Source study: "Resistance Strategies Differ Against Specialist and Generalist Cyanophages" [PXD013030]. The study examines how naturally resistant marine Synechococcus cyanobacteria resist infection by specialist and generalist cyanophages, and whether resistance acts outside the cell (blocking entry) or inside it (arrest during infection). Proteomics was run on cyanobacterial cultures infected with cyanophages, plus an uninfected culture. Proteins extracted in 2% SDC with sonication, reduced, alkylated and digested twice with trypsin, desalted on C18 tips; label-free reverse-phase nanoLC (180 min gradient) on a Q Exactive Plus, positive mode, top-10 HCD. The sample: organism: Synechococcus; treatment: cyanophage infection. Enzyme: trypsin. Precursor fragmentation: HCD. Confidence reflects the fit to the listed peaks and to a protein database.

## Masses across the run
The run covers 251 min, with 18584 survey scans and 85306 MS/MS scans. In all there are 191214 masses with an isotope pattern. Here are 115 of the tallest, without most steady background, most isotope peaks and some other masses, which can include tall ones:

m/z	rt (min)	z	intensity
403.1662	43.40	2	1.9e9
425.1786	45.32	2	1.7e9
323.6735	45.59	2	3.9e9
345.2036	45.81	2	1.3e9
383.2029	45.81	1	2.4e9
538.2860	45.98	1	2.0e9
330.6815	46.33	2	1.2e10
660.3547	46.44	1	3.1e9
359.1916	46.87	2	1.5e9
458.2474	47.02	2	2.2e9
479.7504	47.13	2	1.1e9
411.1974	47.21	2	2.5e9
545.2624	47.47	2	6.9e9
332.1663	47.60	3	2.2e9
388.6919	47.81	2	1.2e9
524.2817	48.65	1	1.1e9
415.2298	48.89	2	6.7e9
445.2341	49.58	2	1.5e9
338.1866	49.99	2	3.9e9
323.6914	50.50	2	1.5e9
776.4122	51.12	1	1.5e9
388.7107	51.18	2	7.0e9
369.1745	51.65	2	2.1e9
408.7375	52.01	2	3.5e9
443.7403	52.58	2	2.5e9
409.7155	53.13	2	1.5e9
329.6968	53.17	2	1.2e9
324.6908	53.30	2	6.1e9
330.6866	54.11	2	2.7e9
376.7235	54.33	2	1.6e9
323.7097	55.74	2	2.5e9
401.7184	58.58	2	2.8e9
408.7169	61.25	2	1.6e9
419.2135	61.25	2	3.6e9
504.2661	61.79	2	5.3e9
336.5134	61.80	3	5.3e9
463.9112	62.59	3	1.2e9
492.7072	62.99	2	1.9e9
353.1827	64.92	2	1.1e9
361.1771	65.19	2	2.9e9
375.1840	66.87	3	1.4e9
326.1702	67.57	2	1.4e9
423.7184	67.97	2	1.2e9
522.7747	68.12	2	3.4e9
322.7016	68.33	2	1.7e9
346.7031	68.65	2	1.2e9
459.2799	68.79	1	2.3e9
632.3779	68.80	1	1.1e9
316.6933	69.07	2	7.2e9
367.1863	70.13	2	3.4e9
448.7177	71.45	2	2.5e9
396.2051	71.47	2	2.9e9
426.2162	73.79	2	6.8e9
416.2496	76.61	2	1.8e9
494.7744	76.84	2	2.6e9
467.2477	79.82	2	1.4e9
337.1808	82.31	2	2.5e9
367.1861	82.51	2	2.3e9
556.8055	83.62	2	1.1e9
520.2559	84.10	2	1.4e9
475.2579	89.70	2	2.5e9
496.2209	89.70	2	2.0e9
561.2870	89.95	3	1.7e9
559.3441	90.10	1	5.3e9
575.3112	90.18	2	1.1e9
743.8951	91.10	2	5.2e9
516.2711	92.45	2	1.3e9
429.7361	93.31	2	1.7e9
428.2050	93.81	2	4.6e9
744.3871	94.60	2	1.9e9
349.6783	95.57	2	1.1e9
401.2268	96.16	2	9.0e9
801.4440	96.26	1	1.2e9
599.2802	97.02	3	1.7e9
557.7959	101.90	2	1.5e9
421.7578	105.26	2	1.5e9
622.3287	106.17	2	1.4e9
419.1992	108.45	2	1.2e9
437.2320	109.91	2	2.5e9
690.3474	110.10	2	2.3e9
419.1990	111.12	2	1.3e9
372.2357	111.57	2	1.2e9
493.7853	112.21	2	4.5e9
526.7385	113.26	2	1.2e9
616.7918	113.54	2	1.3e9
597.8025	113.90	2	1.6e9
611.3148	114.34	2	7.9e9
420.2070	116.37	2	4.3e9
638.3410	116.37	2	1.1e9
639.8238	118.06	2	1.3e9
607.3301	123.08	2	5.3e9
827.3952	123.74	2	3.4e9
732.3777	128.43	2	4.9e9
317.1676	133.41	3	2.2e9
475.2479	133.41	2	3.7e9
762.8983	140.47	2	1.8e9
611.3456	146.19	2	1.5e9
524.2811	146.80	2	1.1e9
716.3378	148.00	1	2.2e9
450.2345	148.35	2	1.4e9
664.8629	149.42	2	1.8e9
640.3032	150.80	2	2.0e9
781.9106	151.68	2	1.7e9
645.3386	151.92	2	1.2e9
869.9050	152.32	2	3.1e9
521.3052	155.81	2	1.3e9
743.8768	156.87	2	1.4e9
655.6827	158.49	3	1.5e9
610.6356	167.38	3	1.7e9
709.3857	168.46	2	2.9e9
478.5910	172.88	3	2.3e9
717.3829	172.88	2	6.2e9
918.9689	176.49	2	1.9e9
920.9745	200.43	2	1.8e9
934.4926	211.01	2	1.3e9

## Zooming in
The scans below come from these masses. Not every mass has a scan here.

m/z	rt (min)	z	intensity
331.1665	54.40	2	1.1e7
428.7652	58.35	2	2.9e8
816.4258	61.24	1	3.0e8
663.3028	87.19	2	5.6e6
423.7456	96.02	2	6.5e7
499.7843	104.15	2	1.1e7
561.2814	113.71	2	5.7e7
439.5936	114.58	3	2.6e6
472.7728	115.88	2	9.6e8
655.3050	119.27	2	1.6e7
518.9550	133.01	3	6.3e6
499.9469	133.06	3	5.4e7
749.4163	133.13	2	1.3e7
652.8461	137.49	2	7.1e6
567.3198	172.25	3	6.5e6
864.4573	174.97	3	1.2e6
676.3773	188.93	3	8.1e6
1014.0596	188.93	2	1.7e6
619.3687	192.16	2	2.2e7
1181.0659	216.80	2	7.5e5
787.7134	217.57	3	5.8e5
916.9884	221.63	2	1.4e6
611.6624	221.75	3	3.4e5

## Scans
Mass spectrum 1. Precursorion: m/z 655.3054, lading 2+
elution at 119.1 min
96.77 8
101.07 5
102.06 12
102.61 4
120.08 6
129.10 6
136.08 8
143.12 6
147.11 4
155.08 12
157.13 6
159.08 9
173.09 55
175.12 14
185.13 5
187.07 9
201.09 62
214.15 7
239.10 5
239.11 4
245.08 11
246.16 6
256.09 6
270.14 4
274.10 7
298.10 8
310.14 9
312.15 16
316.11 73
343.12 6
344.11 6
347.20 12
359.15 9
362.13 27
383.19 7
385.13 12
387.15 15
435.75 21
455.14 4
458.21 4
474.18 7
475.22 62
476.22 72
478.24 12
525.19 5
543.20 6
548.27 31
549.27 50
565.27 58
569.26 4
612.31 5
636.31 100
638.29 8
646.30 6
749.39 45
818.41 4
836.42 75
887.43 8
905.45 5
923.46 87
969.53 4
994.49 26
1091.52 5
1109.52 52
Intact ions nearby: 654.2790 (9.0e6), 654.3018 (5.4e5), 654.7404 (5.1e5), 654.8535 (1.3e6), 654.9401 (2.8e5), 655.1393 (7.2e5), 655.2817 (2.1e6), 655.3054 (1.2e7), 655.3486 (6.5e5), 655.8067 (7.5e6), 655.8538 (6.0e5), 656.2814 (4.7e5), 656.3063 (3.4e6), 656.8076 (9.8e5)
Possible peptides:
- AEDASSLASMTAR: 99%
Matched peaks: 102.06 is imm E | 157.13 is internal LA-CO | 159.08 is internal AS | 173.09 is a2 | 175.12 is y1 | 185.13 is internal LA | 187.07 is internal DA | 201.09 is b2 | 245.08 is internal ED | 246.16 is y2 | 256.09 is internal DAS-H2O | 274.10 is internal DAS | 298.10 is b3-H2O | 316.11 is b3 | 347.20 is y3 | 359.15 is a4 | 387.15 is b4 | 474.18 is b5 | 478.24 is y4 | 543.20 is b6-H2O | 565.27 is y5 | 636.31 is y6 | 646.30 is prec-H2O(2+) | 749.39 is y7 | 818.41 is y8-H2O | 836.42 is y8 | 905.45 is y9-H2O | 923.46 is y9 | 994.49 is y10 | 1091.52 is y11-H2O | 1109.52 is y11

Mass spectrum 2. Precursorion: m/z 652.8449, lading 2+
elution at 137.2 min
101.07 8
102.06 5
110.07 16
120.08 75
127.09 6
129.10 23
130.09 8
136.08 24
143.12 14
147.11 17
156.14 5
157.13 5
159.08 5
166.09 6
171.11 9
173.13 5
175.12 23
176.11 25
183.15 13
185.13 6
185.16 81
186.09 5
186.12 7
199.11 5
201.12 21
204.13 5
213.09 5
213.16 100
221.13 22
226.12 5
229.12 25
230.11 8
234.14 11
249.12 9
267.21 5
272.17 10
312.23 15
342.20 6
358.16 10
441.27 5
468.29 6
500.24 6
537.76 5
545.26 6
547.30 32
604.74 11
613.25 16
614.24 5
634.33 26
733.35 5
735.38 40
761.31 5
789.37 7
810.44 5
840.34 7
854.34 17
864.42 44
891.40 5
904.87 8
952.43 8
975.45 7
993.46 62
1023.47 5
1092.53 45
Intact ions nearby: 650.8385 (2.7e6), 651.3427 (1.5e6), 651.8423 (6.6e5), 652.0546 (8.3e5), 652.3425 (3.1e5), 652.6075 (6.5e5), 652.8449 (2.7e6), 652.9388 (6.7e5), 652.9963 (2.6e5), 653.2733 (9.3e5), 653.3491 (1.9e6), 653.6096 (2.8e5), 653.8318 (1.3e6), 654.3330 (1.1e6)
Possible peptides:
- VLVEETSPFQR: 99%
Matched peaks: 101.07 is imm Q | 102.06 is imm E | 120.08 is imm F | 175.12 is y1 | 185.16 is a2 | 201.12 is internal VE-CO | 213.16 is b2 | 229.12 is internal VE | 312.23 is b3 | 342.20 is internal LVE | 358.16 is internal VEE | 441.27 is b4 | 537.76 is y9-H2O(2+) | 547.30 is y4 | 634.33 is y5 | 735.38 is y6 | 864.42 is y7 | 975.45 is y8-H2O | 993.46 is y8 | 1092.53 is y9

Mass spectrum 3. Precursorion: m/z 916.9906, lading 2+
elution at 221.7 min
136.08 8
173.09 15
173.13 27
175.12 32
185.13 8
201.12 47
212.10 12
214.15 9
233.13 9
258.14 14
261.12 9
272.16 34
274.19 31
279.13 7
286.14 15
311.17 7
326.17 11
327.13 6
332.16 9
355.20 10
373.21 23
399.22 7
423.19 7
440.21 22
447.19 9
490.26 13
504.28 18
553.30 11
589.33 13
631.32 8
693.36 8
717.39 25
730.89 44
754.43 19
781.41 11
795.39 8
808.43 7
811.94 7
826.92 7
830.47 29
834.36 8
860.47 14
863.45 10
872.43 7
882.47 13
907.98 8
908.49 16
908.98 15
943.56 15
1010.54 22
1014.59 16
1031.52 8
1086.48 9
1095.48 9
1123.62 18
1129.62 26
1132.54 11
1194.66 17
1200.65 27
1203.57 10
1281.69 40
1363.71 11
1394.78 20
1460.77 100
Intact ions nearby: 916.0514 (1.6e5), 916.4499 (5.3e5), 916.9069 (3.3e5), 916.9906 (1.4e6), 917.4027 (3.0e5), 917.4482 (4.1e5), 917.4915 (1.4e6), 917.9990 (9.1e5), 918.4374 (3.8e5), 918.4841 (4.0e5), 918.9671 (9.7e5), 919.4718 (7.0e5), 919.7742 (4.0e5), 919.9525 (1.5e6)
Possible peptides:
- SLATPYADALLQVTDVR: 99%
Matched peaks: 136.08 is imm Y | 173.09 is internal AT | 173.13 is a2 | 175.12 is y1 | 185.13 is internal LA | 201.12 is b2 | 233.13 is internal PY-CO | 261.12 is internal PY | 272.16 is b3 | 274.19 is y2 | 332.16 is internal PYA | 355.20 is b4-H2O | 373.21 is b4 | 447.19 is internal PYAD | 490.26 is y4 | 589.33 is y5 | 717.39 is y6 | 730.89 is y13(2+) | 781.41 is y14(2+) | 830.47 is y7 | 907.98 is prec-H2O(2+) | 908.49 is prec-H2O(2+) iso1 | 943.56 is y8 | 1014.59 is y9 | 1129.62 is y10 | 1200.65 is y11 | 1363.71 is y12 | 1460.77 is y13

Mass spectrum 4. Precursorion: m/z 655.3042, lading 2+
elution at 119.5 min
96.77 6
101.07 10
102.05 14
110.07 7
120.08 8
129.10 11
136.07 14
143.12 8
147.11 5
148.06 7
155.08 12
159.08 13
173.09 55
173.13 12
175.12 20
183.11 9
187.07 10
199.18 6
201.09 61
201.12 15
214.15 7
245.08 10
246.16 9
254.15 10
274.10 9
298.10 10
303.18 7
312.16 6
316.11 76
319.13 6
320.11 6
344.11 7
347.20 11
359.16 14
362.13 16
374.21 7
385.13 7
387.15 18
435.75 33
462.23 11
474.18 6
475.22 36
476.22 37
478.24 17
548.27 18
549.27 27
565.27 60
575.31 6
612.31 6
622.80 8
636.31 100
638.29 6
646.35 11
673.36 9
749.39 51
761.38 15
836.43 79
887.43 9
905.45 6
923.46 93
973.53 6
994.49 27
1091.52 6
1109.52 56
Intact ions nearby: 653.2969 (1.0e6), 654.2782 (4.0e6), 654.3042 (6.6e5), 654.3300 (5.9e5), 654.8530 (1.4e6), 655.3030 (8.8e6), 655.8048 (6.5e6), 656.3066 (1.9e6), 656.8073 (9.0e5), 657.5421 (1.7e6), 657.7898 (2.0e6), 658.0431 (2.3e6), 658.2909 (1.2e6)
Same precursor as scan 1 and at about the same time. Shared peaks include scan 1's y4, y5, y6, y7, y8, y9, y10 and y11.
Possible peptides:
- AEDASSLASMTAR: 99%
Matched peaks: 102.05 is imm E | 159.08 is internal AS | 173.09 is a2 | 173.13 is internal SL-CO | 175.12 is y1 | 183.11 is internal SL-H2O | 187.07 is internal DA | 201.09 is b2 | 201.12 is internal SL | 245.08 is internal ED | 246.16 is y2 | 274.10 is internal DAS | 298.10 is b3-H2O | 316.11 is b3 | 347.20 is y3 | 359.16 is a4 | 387.15 is b4 | 462.23 is y9(2+) | 474.18 is b5 | 478.24 is y4 | 565.27 is y5 | 636.31 is y6 | 749.39 is y7 | 836.43 is y8 | 905.45 is y9-H2O | 923.46 is y9 | 994.49 is y10 | 1091.52 is y11-H2O | 1109.52 is y11

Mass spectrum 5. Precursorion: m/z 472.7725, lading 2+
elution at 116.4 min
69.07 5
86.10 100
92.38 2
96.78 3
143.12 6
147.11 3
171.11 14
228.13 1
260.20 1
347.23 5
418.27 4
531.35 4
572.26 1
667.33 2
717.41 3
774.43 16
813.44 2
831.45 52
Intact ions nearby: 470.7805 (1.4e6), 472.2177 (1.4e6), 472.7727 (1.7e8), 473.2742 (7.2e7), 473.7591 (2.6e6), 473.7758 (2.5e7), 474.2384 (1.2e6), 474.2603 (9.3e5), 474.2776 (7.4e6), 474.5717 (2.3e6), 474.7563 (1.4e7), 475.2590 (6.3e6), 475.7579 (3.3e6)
Possible peptides: no confident match

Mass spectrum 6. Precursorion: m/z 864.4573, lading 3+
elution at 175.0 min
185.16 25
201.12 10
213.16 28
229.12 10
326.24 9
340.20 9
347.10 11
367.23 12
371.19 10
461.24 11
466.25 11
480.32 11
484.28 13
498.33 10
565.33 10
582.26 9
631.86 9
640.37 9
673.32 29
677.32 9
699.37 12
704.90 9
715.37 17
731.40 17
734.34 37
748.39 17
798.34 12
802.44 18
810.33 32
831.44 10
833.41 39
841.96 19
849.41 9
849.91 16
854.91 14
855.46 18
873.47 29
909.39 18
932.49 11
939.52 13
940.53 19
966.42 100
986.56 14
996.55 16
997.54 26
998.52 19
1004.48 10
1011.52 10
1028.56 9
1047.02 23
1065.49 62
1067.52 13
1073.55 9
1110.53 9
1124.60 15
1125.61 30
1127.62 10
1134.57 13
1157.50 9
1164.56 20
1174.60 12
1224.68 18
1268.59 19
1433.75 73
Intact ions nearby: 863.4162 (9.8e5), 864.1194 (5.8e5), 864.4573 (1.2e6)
Possible peptides:
- VILTAPGKGD[Methyl]GVGTFVVGVNDDQYR: 30%
- VILTAPGK[Methyl]GDGVGTFVVGVNDDQYR: 10%
Matched peaks for the leading candidate: 185.16 is a2 | 213.16 is b2 | 326.24 is b3 | 340.20 is internal PGKG | 480.32 is b5-H2O | 498.33 is b5 | 810.33 is y6 | 909.39 is y7 | 939.52 is b20-H2O(2+) | 966.42 is y8 | 1065.49 is y9 | 1164.56 is y10

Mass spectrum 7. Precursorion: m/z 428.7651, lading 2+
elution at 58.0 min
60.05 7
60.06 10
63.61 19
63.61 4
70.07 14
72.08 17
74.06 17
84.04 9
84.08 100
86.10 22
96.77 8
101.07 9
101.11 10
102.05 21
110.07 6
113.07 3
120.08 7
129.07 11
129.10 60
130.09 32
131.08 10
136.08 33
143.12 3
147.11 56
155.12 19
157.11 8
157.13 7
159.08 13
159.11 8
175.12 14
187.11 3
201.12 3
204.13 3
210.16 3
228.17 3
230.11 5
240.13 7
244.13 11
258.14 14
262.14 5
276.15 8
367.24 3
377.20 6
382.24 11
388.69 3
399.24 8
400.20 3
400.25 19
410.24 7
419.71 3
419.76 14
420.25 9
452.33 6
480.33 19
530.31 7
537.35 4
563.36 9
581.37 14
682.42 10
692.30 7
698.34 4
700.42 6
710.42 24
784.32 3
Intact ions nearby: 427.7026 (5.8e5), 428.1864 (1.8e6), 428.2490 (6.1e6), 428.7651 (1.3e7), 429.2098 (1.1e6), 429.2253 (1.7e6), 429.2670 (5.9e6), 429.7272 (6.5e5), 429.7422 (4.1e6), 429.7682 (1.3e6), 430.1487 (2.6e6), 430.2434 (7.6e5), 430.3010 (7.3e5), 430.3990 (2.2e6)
Possible peptides:
- RPLITEK: 98%
Matched peaks: 70.07 is imm P | 74.06 is imm T | 84.04 is imm E-H2O | 84.08 is imm K-NH3 | 86.10 is imm L/I | 101.11 is imm K | 102.05 is imm E | 129.10 is y1-H2O | 130.09 is y1-NH3 | 147.11 is y1 | 258.14 is y2-H2O | 276.15 is y2 | 367.24 is b3 | 377.20 is y3 | 419.76 is prec-H2O(2+) | 420.25 is prec-NH3(2+) | 452.33 is a4 | 480.33 is b4 | 563.36 is b5-H2O | 581.37 is b5 | 682.42 is a6 | 700.42 is y6 | 710.42 is b6

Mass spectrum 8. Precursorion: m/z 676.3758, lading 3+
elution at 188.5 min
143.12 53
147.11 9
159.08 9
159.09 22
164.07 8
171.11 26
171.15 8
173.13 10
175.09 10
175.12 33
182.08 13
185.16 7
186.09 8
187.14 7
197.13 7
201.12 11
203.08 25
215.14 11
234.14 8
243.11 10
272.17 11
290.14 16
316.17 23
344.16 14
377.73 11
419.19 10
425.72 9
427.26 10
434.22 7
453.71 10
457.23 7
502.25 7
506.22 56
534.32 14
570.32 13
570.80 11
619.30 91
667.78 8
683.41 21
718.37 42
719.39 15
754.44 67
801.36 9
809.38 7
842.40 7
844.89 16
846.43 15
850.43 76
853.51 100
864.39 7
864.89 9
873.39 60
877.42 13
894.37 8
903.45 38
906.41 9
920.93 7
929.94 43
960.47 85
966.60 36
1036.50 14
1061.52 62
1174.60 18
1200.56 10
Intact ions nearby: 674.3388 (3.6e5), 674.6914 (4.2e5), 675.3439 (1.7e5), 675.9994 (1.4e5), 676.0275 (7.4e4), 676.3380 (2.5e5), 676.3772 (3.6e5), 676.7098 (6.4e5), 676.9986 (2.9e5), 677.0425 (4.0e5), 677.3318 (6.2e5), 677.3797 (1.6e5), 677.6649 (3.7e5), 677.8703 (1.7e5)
Possible peptides:
- KAALADIAVLTGGQVISEDR: 99%
Matched peaks: 143.12 is internal AV-CO | 159.08 is internal TG | 171.11 is internal AV | 173.13 is internal IS-CO | 175.12 is y1 | 186.09 is internal GQ | 187.14 is internal LT-CO | 197.13 is internal LT-H2O | 201.12 is internal IS | 215.14 is internal LT | 243.11 is internal GGQ | 290.14 is y2 | 344.16 is internal TGGQ | 377.73 is b8(2+) | 419.19 is y3 | 427.26 is b9(2+) | 506.22 is y4 | 534.32 is b11(2+) | 570.32 is b6 | 619.30 is y5 | 683.41 is b7 | 718.37 is y6 | 754.44 is b8 | 846.43 is y7 | 853.51 is b9 | 903.45 is y8 | 960.47 is y9 | 966.60 is b10 | 1061.52 is y10 | 1174.60 is y11

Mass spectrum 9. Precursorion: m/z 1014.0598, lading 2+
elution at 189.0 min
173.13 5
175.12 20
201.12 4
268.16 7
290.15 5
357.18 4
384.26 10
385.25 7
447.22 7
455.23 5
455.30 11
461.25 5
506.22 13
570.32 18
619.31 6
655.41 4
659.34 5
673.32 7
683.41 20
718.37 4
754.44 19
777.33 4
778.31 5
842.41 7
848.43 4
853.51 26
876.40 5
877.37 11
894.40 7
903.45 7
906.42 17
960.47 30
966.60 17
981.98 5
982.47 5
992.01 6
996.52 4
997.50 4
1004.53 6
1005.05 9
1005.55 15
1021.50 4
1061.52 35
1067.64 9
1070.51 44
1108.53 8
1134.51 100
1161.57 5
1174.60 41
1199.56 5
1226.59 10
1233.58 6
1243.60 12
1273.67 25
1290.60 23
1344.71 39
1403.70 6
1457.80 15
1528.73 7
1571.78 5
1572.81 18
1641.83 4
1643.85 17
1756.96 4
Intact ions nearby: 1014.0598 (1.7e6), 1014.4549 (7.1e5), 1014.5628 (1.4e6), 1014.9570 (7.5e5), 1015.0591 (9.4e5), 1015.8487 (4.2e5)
Same neutral mass as scan 8, in a different charge state and at about the same time. The peaks in common include scan 8's y2, y4, y5, y6, y8, y9, y10 and y11.
Possible peptides:
- KAALADIAVLTGGQVISEDR: 99%
Matched peaks: 173.13 is internal IS-CO | 175.12 is y1 | 201.12 is internal IS | 290.15 is y2 | 384.26 is b4 | 385.25 is internal AVLT | 455.30 is b5 | 506.22 is y4 | 570.32 is b6 | 619.31 is y5 | 655.41 is a7 | 683.41 is b7 | 718.37 is y6 | 754.44 is b8 | 853.51 is b9 | 903.45 is y8 | 960.47 is y9 | 966.60 is b10 | 1005.05 is prec-H2O(2+) | 1005.55 is prec-H2O(2+) iso1 | 1061.52 is y10 | 1067.64 is b11 | 1174.60 is y11 | 1273.67 is y12 | 1344.71 is y13 | 1457.80 is y14 | 1572.81 is y15 | 1643.85 is y16

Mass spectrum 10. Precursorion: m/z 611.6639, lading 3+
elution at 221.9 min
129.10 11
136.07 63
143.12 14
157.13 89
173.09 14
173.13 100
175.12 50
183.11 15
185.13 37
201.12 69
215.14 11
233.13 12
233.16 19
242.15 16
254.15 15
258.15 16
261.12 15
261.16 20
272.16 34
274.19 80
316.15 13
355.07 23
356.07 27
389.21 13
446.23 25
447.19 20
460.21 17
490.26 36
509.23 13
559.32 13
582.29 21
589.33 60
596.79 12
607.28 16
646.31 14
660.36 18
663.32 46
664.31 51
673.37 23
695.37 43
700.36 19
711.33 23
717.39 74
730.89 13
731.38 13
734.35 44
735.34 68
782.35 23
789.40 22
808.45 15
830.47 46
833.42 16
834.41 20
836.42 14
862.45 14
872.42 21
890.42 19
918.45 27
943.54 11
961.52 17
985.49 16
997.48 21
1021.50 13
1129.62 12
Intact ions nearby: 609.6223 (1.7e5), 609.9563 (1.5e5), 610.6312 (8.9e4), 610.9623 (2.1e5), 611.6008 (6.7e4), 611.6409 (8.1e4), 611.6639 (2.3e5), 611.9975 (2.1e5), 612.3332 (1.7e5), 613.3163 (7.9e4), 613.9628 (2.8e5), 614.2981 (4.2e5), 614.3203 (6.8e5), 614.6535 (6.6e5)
The same neutral mass as scan 3, in a different charge state and at about the same time. Shared peaks include that scan's y1, y2, y4, y5, y6, y7, y10 and y13(2+).
Possible peptides:
- SLATPYADALLQVTDVR: 99%
Matched peaks: 136.07 is imm Y | 157.13 is internal LA-CO | 173.09 is internal AT | 173.13 is a2 | 175.12 is y1 | 183.11 is b2-H2O | 185.13 is internal LA | 201.12 is b2 | 233.13 is internal PY-CO | 242.15 is internal LQ | 254.15 is b3-H2O | 261.12 is internal PY | 272.16 is b3 | 274.19 is y2 | 316.15 is internal VTD | 389.21 is y3 | 447.19 is internal PYAD | 490.26 is y4 | 589.33 is y5 | 700.36 is y6-NH3 | 717.39 is y6 | 730.89 is y13(2+) | 731.38 is y13(2+) iso1 | 830.47 is y7 | 890.42 is b9 | 985.49 is b10-H2O | 1129.62 is y10

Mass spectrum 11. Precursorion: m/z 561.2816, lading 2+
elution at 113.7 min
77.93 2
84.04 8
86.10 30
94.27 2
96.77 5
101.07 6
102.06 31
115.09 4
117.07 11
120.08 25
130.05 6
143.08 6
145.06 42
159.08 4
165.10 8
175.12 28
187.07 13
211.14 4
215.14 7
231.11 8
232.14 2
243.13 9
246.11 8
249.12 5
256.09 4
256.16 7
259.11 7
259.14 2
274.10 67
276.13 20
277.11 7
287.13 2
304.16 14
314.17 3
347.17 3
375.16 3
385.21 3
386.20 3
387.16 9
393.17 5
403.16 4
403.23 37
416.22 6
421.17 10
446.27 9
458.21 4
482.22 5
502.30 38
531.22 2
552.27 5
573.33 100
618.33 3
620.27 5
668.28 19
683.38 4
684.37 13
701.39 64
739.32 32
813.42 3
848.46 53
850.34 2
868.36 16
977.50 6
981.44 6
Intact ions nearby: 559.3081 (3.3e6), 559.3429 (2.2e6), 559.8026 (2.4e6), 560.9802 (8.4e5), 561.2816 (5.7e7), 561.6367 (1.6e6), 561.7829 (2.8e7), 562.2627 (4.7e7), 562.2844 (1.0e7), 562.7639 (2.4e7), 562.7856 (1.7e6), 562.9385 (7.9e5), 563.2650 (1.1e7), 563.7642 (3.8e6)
Possible peptides:
- SGEFQAVVQ[Deamidated]R: 99%
Matched peaks: 84.04 is imm E-H2O | 101.07 is imm Q | 102.06 is imm E | 117.07 is a2 | 120.08 is imm F | 145.06 is b2 | 159.08 is internal GE-CO | 175.12 is y1 | 187.07 is internal GE | 246.11 is a3 | 249.12 is internal EF-CO | 256.09 is b3-H2O | 259.11 is internal EF-H2O | 274.10 is b3 | 276.13 is internal FQ | 277.11 is internal EF | 287.13 is y2-NH3 | 304.16 is y2 | 347.17 is internal FQA | 386.20 is y3-NH3 | 393.17 is a4 | 403.16 is b4-H2O | 403.23 is y3 | 416.22 is y7-NH3(2+) | 421.17 is b4 | 502.30 is y4 | 531.22 is b5-H2O | 552.27 is prec-H2O(2+) | 573.33 is y5 | 620.27 is b6 | 684.37 is y6-NH3 | 701.39 is y6 | 848.46 is y7 | 977.50 is y8

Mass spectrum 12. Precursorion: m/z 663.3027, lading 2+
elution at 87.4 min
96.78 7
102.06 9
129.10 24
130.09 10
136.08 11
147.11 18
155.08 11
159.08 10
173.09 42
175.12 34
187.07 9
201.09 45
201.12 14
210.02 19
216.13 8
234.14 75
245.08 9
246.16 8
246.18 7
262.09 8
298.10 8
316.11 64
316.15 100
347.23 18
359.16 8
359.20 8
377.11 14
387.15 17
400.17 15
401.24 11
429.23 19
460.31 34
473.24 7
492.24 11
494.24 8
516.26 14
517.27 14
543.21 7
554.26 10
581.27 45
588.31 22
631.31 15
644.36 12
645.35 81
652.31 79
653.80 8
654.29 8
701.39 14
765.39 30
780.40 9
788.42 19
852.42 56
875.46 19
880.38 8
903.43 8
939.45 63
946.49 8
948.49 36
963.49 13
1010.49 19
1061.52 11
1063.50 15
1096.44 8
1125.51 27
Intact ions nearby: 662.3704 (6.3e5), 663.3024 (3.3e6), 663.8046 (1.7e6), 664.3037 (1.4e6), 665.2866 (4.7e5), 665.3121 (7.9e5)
Compared with scan 1, this peptide measures about 15.99 Da heavier. The peaks in common include that scan's b2, b3, b4, y1 and y2. Moved by the same mass: scan 1's y4 to 494.24, y5 to 581.27, y6 to 652.31, y7 to 765.39, y8 to 852.42.
Possible peptides:
- AEDASSLASM[Oxidation]TAR: 99%
Matched peaks: 102.06 is imm E | 159.08 is internal AS | 173.09 is a2 | 175.12 is y1 | 187.07 is internal DA | 201.09 is b2 | 201.12 is internal SL | 245.08 is internal ED | 246.16 is y2 | 298.10 is b3-H2O | 316.11 is b3 | 359.16 is a4 | 387.15 is b4 | 494.24 is y4 | 517.27 is y5-CH4SO | 543.21 is b6-H2O | 554.26 is y11-H2O(2+) | 581.27 is y5 | 588.31 is y6-CH4SO | 652.31 is y6 | 654.29 is prec-H2O(2+) | 701.39 is y7-CH4SO | 765.39 is y7 | 788.42 is y8-CH4SO | 852.42 is y8 | 875.46 is y9-CH4SO | 939.45 is y9 | 946.49 is y10-CH4SO | 1010.49 is y10 | 1061.52 is y11-CH4SO | 1125.51 is y11

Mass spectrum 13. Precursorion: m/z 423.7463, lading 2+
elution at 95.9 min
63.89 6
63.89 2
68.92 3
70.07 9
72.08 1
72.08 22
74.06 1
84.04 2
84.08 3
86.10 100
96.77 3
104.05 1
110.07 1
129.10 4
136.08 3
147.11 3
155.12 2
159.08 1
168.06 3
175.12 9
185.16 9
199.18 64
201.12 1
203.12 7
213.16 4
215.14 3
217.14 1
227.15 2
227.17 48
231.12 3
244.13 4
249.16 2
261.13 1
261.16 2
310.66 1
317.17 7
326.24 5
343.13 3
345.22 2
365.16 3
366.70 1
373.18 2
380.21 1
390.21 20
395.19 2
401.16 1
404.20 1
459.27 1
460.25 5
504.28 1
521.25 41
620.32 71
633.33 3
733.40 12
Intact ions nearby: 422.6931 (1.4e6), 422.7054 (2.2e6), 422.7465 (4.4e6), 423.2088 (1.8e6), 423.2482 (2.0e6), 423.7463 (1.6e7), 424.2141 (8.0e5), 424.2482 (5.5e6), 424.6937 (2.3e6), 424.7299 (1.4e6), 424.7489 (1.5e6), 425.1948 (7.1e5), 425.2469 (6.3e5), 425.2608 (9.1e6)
Possible peptides: unknown

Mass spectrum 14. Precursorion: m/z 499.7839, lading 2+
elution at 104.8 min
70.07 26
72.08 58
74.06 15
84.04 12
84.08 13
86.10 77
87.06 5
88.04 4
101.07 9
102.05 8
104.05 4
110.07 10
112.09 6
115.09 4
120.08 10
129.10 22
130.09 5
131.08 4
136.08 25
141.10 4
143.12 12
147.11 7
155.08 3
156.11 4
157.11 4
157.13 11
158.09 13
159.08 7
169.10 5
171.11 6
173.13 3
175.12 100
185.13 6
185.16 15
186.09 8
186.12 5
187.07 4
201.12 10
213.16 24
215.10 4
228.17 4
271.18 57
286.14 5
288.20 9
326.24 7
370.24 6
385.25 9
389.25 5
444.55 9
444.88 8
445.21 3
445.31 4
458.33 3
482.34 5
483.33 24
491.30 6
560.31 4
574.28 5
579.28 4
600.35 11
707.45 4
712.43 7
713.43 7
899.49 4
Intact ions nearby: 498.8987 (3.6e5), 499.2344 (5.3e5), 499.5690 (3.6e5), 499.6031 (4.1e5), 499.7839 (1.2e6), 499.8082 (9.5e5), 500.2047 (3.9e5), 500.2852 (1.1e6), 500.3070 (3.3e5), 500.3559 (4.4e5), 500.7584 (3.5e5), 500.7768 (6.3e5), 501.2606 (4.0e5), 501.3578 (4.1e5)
Possible peptides:
- VN[Deamidated]AISAGPIR: 99%
Matched peaks: 70.07 is imm P | 72.08 is imm V | 86.10 is imm L/I | 112.09 is imm R-NH3 | 131.08 is internal SA-CO | 155.08 is internal GP | 157.11 is y1-H2O | 157.13 is internal AI-CO | 158.09 is y1-NH3 | 159.08 is internal SA | 173.13 is internal IS-CO | 175.12 is y1 | 185.13 is internal AI | 187.07 is internal N[Deamidated]A | 201.12 is internal IS | 215.10 is b2 | 271.18 is y2-NH3 | 286.14 is b3 | 288.20 is y2 | 385.25 is y3 | 600.35 is y6 | 713.43 is y7 | 899.49 is y9

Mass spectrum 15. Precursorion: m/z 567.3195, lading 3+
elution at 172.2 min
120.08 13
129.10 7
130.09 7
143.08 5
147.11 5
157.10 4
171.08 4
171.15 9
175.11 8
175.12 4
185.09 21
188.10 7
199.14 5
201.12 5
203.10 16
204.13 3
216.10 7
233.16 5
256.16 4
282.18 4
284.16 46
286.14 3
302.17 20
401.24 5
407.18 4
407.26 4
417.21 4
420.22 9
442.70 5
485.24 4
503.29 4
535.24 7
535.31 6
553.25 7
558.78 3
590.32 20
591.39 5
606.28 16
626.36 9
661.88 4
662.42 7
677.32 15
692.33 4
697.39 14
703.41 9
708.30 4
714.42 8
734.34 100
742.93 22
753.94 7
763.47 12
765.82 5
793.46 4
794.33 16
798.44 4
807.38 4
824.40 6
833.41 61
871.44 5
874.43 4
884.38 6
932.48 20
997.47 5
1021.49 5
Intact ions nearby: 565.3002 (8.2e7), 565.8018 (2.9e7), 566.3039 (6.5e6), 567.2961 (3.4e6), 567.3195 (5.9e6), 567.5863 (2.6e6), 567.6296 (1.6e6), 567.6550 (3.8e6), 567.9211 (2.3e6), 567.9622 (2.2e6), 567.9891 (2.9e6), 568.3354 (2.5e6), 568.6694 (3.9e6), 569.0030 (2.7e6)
Possible peptides:
- NTGPRPGGSITAALFLK: 99%
Matched peaks: 120.08 is imm F | 129.10 is y1-H2O | 130.09 is y1-NH3 | 147.11 is y1 | 188.10 is a2 | 204.13 is y3(2+) | 216.10 is b2 | 407.26 is y3 | 591.39 is y5 | 662.42 is y6 | 714.42 is y14(2+) | 742.93 is y15(2+) | 763.47 is y7 | 793.46 is y16(2+) | 807.38 is b9-NH3 | 824.40 is b9

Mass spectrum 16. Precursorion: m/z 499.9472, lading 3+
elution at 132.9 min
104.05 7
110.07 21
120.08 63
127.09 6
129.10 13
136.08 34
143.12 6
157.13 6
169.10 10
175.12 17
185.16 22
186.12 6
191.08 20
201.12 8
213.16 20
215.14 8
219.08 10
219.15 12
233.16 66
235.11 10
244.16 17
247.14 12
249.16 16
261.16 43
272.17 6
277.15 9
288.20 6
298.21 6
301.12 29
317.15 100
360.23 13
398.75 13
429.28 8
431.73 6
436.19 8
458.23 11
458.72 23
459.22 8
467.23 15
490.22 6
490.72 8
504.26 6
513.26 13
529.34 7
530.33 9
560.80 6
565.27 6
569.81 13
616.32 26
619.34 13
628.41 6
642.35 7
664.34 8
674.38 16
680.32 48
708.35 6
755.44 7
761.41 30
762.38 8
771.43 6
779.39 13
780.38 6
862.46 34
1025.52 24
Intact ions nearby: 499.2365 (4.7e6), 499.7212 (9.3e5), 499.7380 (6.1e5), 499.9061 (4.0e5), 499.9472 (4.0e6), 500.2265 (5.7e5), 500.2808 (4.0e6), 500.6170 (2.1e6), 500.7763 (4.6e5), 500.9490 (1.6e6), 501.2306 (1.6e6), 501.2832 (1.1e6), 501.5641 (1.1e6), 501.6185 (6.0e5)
Possible peptides:
- LFVLYTSGSTGKPK: 99%
Matched peaks: 120.08 is imm F | 129.10 is y1-H2O | 136.08 is imm Y | 233.16 is a2 | 244.16 is y2 | 261.16 is b2 | 360.23 is b3 | 429.28 is y4 | 431.73 is y9(2+) | 504.26 is y10-H2O(2+) | 530.33 is y5 | 560.80 is y11-H2O(2+) | 569.81 is y11(2+) | 619.34 is y12(2+) | 674.38 is y7 | 761.41 is y8 | 862.46 is y9 | 1025.52 is y10

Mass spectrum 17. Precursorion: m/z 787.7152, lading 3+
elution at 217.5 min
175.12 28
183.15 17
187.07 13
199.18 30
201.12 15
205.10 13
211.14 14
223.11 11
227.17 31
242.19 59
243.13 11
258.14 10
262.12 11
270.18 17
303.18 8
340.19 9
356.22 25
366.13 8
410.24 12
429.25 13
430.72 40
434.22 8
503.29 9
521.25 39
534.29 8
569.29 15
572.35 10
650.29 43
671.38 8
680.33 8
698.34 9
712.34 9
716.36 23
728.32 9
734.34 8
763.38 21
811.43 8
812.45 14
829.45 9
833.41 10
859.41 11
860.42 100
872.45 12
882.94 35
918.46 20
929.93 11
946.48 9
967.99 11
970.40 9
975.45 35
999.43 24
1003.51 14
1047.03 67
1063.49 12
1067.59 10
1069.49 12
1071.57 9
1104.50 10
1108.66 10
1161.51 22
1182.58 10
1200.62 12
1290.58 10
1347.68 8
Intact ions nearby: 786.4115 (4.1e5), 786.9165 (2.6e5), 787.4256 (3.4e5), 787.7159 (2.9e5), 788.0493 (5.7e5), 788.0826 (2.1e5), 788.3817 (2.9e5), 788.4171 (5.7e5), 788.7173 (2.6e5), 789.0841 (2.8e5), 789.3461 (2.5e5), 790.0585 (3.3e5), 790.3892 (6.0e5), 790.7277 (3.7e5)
Possible peptides:
- LLEFPAGTLEEGEDPLESMQR: 99%
Matched peaks: 175.12 is y1 | 183.15 is internal PL-CO | 187.07 is internal EG | 199.18 is a2 | 211.14 is internal PL | 227.17 is b2 | 243.13 is internal LE | 303.18 is y2 | 340.19 is internal PLE | 356.22 is b3 | 430.72 is y7(2+) | 434.22 is y3 | 503.29 is b4 | 521.25 is y4 | 569.29 is internal PAGTLE | 650.29 is y5 | 671.38 is b6 | 763.38 is y6 | 811.43 is b8-H2O | 829.45 is b8 | 860.42 is y7 | 929.93 is y17(2+) | 975.45 is y8 | 1071.57 is b10 | 1104.50 is y9 | 1161.51 is y10 | 1200.62 is b11 | 1290.58 is y11

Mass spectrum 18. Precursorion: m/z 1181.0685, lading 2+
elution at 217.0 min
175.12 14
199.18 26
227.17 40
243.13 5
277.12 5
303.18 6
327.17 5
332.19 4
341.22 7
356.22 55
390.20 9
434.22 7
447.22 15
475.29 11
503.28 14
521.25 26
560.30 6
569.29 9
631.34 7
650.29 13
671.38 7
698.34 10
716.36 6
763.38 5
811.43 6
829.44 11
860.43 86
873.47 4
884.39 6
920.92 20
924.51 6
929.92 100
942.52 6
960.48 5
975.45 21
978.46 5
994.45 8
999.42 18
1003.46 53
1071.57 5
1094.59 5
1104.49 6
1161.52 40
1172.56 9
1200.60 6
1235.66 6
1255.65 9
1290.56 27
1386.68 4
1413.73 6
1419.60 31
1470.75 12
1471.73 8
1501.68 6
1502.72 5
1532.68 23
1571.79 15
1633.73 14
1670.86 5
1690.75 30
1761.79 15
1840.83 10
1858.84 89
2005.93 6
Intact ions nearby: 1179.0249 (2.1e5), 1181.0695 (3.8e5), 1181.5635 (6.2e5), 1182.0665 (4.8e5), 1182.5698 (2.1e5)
The same neutral mass as scan 17, in a different charge state and at about the same time. Recurring here: that scan's y5, y6, y7, y8, y9, y10, y11 and y17(2+).
Possible peptides:
- LLEFPAGTLEEGEDPLESMQR: 99%
Matched peaks: 175.12 is y1 | 199.18 is a2 | 227.17 is b2 | 243.13 is internal LE | 277.12 is internal EF | 303.18 is y2 | 327.17 is internal PAGT | 356.22 is b3 | 390.20 is internal LEF | 434.22 is y3 | 475.29 is a4 | 503.28 is b4 | 521.25 is y4 | 569.29 is internal PAGTLE | 650.29 is y5 | 671.38 is b6 | 763.38 is y6 | 811.43 is b8-H2O | 829.44 is b8 | 860.43 is y7 | 920.92 is y17-H2O(2+) | 924.51 is b9-H2O | 929.92 is y17(2+) | 942.52 is b9 | 975.45 is y8 | 994.45 is y18-H2O(2+) | 1003.46 is y18(2+) | 1071.57 is b10 | 1104.49 is y9 | 1161.52 is y10 | 1172.56 is prec-NH3(2+) | 1200.60 is b11 | 1290.56 is y11 | 1386.68 is b13 | 1419.60 is y12 | 1532.68 is y13 | 1633.73 is y14 | 1690.75 is y15 | 1761.79 is y16 | 1840.83 is y17-H2O | 1858.84 is y17

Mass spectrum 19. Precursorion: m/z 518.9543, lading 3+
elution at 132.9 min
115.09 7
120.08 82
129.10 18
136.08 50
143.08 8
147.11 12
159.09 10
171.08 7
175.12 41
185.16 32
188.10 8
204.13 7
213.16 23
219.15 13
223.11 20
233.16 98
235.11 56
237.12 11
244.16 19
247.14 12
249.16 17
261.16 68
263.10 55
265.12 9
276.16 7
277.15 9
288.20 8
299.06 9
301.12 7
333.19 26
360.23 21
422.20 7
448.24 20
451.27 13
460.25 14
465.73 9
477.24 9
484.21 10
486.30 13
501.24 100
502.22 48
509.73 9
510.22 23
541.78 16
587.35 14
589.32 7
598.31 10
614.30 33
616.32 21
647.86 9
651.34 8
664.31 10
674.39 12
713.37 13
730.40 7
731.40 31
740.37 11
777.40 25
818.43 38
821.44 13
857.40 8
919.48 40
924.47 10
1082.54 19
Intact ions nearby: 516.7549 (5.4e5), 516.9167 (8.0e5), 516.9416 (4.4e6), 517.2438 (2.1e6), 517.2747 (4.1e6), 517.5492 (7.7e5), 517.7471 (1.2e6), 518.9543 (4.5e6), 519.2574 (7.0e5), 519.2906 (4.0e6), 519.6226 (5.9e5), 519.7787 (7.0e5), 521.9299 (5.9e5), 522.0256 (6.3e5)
Against scan 16, this peptide measures about 57.02 Da heavier. Recurring here: scan 16's b2, b3 and y2. Moved by the same mass: scan 16's y4 to 486.30, y5 to 587.35, y7 to 731.40, y8 to 818.43, y9 to 919.48.
Possible peptides:
- LFVLYTSGSTGK[Carbamidomethyl]PK: 75%
Matched peaks: 120.08 is imm F | 129.10 is y1-H2O | 136.08 is imm Y | 147.11 is y1 | 185.16 is internal VL-CO | 213.16 is internal VL | 219.15 is internal FV-CO | 233.16 is a2 | 237.12 is internal YT-CO | 244.16 is y2 | 247.14 is internal FV | 249.16 is internal LY-CO | 261.16 is b2 | 265.12 is internal YT | 277.15 is internal LY | 360.23 is b3 | 460.25 is y9(2+) | 486.30 is y4 | 541.78 is y10(2+) | 587.35 is y5 | 589.32 is y11-H2O(2+) | 598.31 is y11(2+) | 647.86 is y12(2+) | 731.40 is y7 | 818.43 is y8 | 919.48 is y9 | 1082.54 is y10

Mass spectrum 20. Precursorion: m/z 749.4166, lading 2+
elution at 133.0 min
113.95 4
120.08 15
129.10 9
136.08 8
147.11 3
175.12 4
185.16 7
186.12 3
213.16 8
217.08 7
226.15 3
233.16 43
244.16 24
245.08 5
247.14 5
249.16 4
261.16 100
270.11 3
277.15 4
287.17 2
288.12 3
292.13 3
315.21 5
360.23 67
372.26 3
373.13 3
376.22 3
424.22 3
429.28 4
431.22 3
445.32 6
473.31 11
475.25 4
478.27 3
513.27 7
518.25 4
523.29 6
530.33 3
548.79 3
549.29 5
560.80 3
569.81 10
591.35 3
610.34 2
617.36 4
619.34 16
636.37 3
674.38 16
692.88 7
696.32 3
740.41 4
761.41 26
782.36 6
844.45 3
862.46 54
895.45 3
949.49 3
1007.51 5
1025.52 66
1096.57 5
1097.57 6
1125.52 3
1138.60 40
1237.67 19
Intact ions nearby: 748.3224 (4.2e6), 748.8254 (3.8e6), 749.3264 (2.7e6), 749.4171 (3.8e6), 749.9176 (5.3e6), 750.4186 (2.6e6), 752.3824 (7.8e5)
Same neutral mass as scan 16, in a different charge state and at about the same time. Shared peaks include scan 16's y4, y5, y7, y8, y9, y10, y11(2+) and y12(2+).
Possible peptides:
- LFVLYTSGSTGKPK: 99%
Matched peaks: 120.08 is imm F | 129.10 is y1-H2O | 136.08 is imm Y | 147.11 is y1 | 185.16 is internal VL-CO | 186.12 is internal GK | 213.16 is internal VL | 226.15 is y2-H2O | 233.16 is a2 | 244.16 is y2 | 247.14 is internal FV | 249.16 is internal LY-CO | 261.16 is b2 | 277.15 is internal LY | 287.17 is internal TGK | 360.23 is b3 | 372.26 is y3 | 376.22 is internal VLY | 429.28 is y4 | 445.32 is a4 | 473.31 is b4 | 513.27 is y10(2+) | 523.29 is internal FVLY | 530.33 is y5 | 560.80 is y11-H2O(2+) | 569.81 is y11(2+) | 617.36 is y6 | 619.34 is y12(2+) | 636.37 is b5 | 674.38 is y7 | 692.88 is y13(2+) | 740.41 is prec-H2O(2+) | 761.41 is y8 | 844.45 is y9-H2O | 862.46 is y9 | 1007.51 is y10-H2O | 1025.52 is y10 | 1138.60 is y11 | 1237.67 is y12

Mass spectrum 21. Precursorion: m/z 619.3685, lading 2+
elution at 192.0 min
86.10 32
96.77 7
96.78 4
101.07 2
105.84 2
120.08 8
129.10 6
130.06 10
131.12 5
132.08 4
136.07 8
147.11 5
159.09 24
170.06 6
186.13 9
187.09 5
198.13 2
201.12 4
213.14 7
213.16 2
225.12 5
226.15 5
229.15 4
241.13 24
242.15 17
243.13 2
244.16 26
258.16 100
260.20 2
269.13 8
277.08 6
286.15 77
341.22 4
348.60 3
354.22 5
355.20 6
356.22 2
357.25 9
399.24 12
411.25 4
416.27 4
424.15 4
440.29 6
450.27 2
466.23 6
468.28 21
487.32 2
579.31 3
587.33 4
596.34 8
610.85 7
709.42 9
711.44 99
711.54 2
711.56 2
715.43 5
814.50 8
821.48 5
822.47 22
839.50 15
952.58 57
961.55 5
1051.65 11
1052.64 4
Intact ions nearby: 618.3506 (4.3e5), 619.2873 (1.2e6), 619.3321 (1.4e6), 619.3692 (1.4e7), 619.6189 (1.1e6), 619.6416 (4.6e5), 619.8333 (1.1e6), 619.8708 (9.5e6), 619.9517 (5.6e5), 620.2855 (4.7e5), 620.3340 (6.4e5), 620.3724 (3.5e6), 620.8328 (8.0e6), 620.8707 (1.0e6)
Possible peptides:
- WVIQPSGLLPK: 99%
Matched peaks: 86.10 is imm L/I | 101.07 is imm Q | 129.10 is y1-H2O | 147.11 is y1 | 159.09 is imm W | 213.16 is internal VI | 226.15 is y2-H2O | 242.15 is internal IQ | 244.16 is y2 | 258.16 is a2 | 286.15 is b2 | 341.22 is internal VIQ | 355.20 is internal PSGL | 356.22 is y7(2+) | 357.25 is y3 | 399.24 is b3 | 411.25 is y8-H2O(2+) | 468.28 is y9-NH3(2+) | 610.85 is prec-NH3(2+) | 711.44 is y7 | 821.48 is y8-H2O | 822.47 is y8-NH3 | 839.50 is y8 | 952.58 is y9 | 1051.65 is y10

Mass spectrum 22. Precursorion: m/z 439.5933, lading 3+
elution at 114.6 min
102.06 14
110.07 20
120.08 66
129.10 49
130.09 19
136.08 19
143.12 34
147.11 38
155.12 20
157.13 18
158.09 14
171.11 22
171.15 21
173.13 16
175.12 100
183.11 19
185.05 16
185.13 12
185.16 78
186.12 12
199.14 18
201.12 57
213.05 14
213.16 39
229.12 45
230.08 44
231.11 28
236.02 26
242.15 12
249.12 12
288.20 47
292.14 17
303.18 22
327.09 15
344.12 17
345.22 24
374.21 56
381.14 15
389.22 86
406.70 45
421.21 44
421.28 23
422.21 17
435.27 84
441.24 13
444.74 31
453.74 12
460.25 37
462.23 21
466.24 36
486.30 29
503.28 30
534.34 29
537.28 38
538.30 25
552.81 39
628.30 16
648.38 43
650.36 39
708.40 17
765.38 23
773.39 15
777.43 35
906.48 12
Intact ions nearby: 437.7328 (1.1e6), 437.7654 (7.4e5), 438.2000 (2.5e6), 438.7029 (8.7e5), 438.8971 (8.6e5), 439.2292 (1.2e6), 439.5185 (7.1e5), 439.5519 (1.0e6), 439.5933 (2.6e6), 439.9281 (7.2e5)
Possible peptides:
- VLVVEPH[Carbamidomethyl]PTLR: 75%
Matched peaks: 102.06 is imm E | 110.07 is imm H | 158.09 is y1-NH3 | 175.12 is y1 | 185.16 is a2 | 186.12 is y3-H2O(2+) | 213.16 is b2 | 288.20 is y2 | 389.22 is y6(2+) | 444.74 is y7-H2O(2+) | 453.74 is y7(2+) | 486.30 is y4 | 503.28 is y8(2+) | 552.81 is y9(2+) | 777.43 is y6 | 906.48 is y7

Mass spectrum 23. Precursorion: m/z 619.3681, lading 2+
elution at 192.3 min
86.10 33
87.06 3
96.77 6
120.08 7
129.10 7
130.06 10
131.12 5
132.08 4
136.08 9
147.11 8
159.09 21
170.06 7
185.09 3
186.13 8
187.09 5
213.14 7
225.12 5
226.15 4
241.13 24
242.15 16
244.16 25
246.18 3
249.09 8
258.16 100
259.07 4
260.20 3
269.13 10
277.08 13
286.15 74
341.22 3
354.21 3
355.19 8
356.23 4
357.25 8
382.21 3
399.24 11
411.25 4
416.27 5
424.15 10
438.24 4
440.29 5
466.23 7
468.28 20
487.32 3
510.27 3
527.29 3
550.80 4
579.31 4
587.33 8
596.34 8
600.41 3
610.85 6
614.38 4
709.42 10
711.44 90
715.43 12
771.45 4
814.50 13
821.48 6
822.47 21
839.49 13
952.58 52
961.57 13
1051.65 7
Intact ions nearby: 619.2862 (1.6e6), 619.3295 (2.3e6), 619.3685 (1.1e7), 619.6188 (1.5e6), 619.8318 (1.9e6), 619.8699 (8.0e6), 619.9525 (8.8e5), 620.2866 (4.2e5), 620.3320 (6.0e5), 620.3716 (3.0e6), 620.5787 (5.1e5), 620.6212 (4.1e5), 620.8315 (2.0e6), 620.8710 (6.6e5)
Same precursor as scan 21 and at about the same time. Shared peaks include scan 21's b3, y1, y2, y3, y7, y8, y9 and y10.
Possible peptides:
- WVIQPSGLLPK: 99%
Matched peaks: 86.10 is imm L/I | 129.10 is y1-H2O | 147.11 is y1 | 159.09 is imm W | 185.09 is internal PS | 226.15 is y2-H2O | 242.15 is internal IQ | 244.16 is y2 | 258.16 is a2 | 286.15 is b2 | 341.22 is internal VIQ | 355.19 is internal PSGL | 357.25 is y3 | 399.24 is b3 | 411.25 is y8-H2O(2+) | 468.28 is y9-NH3(2+) | 510.27 is b4-NH3 | 610.85 is prec-NH3(2+) | 614.38 is y6 | 711.44 is y7 | 821.48 is y8-H2O | 822.47 is y8-NH3 | 839.49 is y8 | 952.58 is y9 | 1051.65 is y10

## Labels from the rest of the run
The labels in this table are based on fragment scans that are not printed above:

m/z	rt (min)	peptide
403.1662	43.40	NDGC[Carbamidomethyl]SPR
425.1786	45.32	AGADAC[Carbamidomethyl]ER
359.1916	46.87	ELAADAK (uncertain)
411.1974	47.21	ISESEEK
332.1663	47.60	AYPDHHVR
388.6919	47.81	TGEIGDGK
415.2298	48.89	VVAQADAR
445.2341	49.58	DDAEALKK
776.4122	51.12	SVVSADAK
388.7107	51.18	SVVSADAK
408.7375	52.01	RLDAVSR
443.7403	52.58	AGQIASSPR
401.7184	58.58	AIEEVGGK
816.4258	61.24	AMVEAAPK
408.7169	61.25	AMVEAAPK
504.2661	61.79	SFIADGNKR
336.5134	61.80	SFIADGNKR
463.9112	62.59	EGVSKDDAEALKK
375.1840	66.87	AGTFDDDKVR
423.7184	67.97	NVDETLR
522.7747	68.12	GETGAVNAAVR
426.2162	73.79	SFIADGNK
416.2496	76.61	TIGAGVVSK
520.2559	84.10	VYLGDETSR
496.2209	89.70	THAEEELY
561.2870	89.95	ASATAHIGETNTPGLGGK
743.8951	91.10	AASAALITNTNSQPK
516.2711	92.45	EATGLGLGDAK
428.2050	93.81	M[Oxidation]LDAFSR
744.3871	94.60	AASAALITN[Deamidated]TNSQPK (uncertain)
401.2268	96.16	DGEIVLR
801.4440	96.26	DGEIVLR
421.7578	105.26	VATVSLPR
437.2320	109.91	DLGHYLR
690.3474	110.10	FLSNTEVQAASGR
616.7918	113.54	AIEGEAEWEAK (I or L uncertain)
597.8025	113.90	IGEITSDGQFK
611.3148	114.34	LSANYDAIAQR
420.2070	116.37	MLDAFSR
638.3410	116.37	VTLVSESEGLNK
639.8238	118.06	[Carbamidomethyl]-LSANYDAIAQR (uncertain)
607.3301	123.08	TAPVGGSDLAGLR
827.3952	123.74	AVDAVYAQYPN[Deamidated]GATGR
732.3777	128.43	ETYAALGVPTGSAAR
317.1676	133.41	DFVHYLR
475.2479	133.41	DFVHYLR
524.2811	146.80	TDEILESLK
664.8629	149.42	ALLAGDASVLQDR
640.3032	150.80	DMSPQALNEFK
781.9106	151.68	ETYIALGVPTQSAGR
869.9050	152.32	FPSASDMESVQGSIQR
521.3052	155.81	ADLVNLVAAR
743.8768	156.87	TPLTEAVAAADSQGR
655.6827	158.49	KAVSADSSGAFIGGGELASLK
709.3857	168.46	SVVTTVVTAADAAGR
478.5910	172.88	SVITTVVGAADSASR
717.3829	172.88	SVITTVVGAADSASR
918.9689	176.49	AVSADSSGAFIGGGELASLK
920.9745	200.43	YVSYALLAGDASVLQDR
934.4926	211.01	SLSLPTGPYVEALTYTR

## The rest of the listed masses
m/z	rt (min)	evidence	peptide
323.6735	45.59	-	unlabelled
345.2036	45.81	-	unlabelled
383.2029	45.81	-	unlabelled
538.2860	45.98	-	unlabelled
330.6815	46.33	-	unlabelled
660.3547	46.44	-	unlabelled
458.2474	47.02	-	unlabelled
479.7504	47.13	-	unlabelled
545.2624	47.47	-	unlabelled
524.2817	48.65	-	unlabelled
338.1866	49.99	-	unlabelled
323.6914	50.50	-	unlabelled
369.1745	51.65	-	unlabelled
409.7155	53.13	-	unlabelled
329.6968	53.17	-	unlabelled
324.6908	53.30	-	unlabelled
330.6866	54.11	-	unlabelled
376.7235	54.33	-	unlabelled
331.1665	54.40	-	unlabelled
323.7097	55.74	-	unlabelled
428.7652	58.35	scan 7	RPLITEK
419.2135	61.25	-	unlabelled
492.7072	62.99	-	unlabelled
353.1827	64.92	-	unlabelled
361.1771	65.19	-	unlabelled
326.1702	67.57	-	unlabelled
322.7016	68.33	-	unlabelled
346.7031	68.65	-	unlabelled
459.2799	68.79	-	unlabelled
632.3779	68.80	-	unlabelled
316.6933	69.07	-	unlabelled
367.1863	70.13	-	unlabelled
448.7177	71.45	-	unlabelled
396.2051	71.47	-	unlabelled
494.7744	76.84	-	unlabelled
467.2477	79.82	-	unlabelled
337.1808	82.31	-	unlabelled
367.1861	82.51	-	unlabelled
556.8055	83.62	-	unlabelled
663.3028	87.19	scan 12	AEDASSLASM[Oxidation]TAR
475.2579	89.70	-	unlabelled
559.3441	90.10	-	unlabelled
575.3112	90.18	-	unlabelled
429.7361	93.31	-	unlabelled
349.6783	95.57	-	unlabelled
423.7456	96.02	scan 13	unlabelled
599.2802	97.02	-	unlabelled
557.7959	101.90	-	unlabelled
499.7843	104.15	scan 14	VN[Deamidated]AISAGPIR
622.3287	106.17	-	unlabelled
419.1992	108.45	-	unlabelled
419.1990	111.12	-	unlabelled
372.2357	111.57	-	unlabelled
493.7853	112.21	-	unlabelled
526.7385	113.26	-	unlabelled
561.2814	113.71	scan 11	SGEFQAVVQ[Deamidated]R
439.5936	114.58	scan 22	VLVVEPH[Carbamidomethyl]PTLR (uncertain)
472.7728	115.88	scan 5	unlabelled
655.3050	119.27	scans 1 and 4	AEDASSLASMTAR
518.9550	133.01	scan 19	LFVLYTSGSTGK[Carbamidomethyl]PK (uncertain)
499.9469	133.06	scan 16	LFVLYTSGSTGKPK
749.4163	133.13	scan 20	LFVLYTSGSTGKPK
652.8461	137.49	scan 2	VLVEETSPFQR
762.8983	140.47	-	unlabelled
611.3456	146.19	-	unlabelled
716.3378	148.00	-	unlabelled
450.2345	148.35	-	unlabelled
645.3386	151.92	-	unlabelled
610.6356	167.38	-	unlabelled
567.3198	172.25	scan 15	NTGPRPGGSITAALFLK
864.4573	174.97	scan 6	VILTAPGKGD[Methyl]GVGTFVVGVNDDQYR (only a guess)
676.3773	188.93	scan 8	KAALADIAVLTGGQVISEDR
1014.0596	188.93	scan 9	KAALADIAVLTGGQVISEDR
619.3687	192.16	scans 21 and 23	WVIQPSGLLPK
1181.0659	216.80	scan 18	LLEFPAGTLEEGEDPLESMQR
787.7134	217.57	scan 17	LLEFPAGTLEEGEDPLESMQR
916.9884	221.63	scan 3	SLATPYADALLQVTDVR
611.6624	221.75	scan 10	SLATPYADALLQVTDVR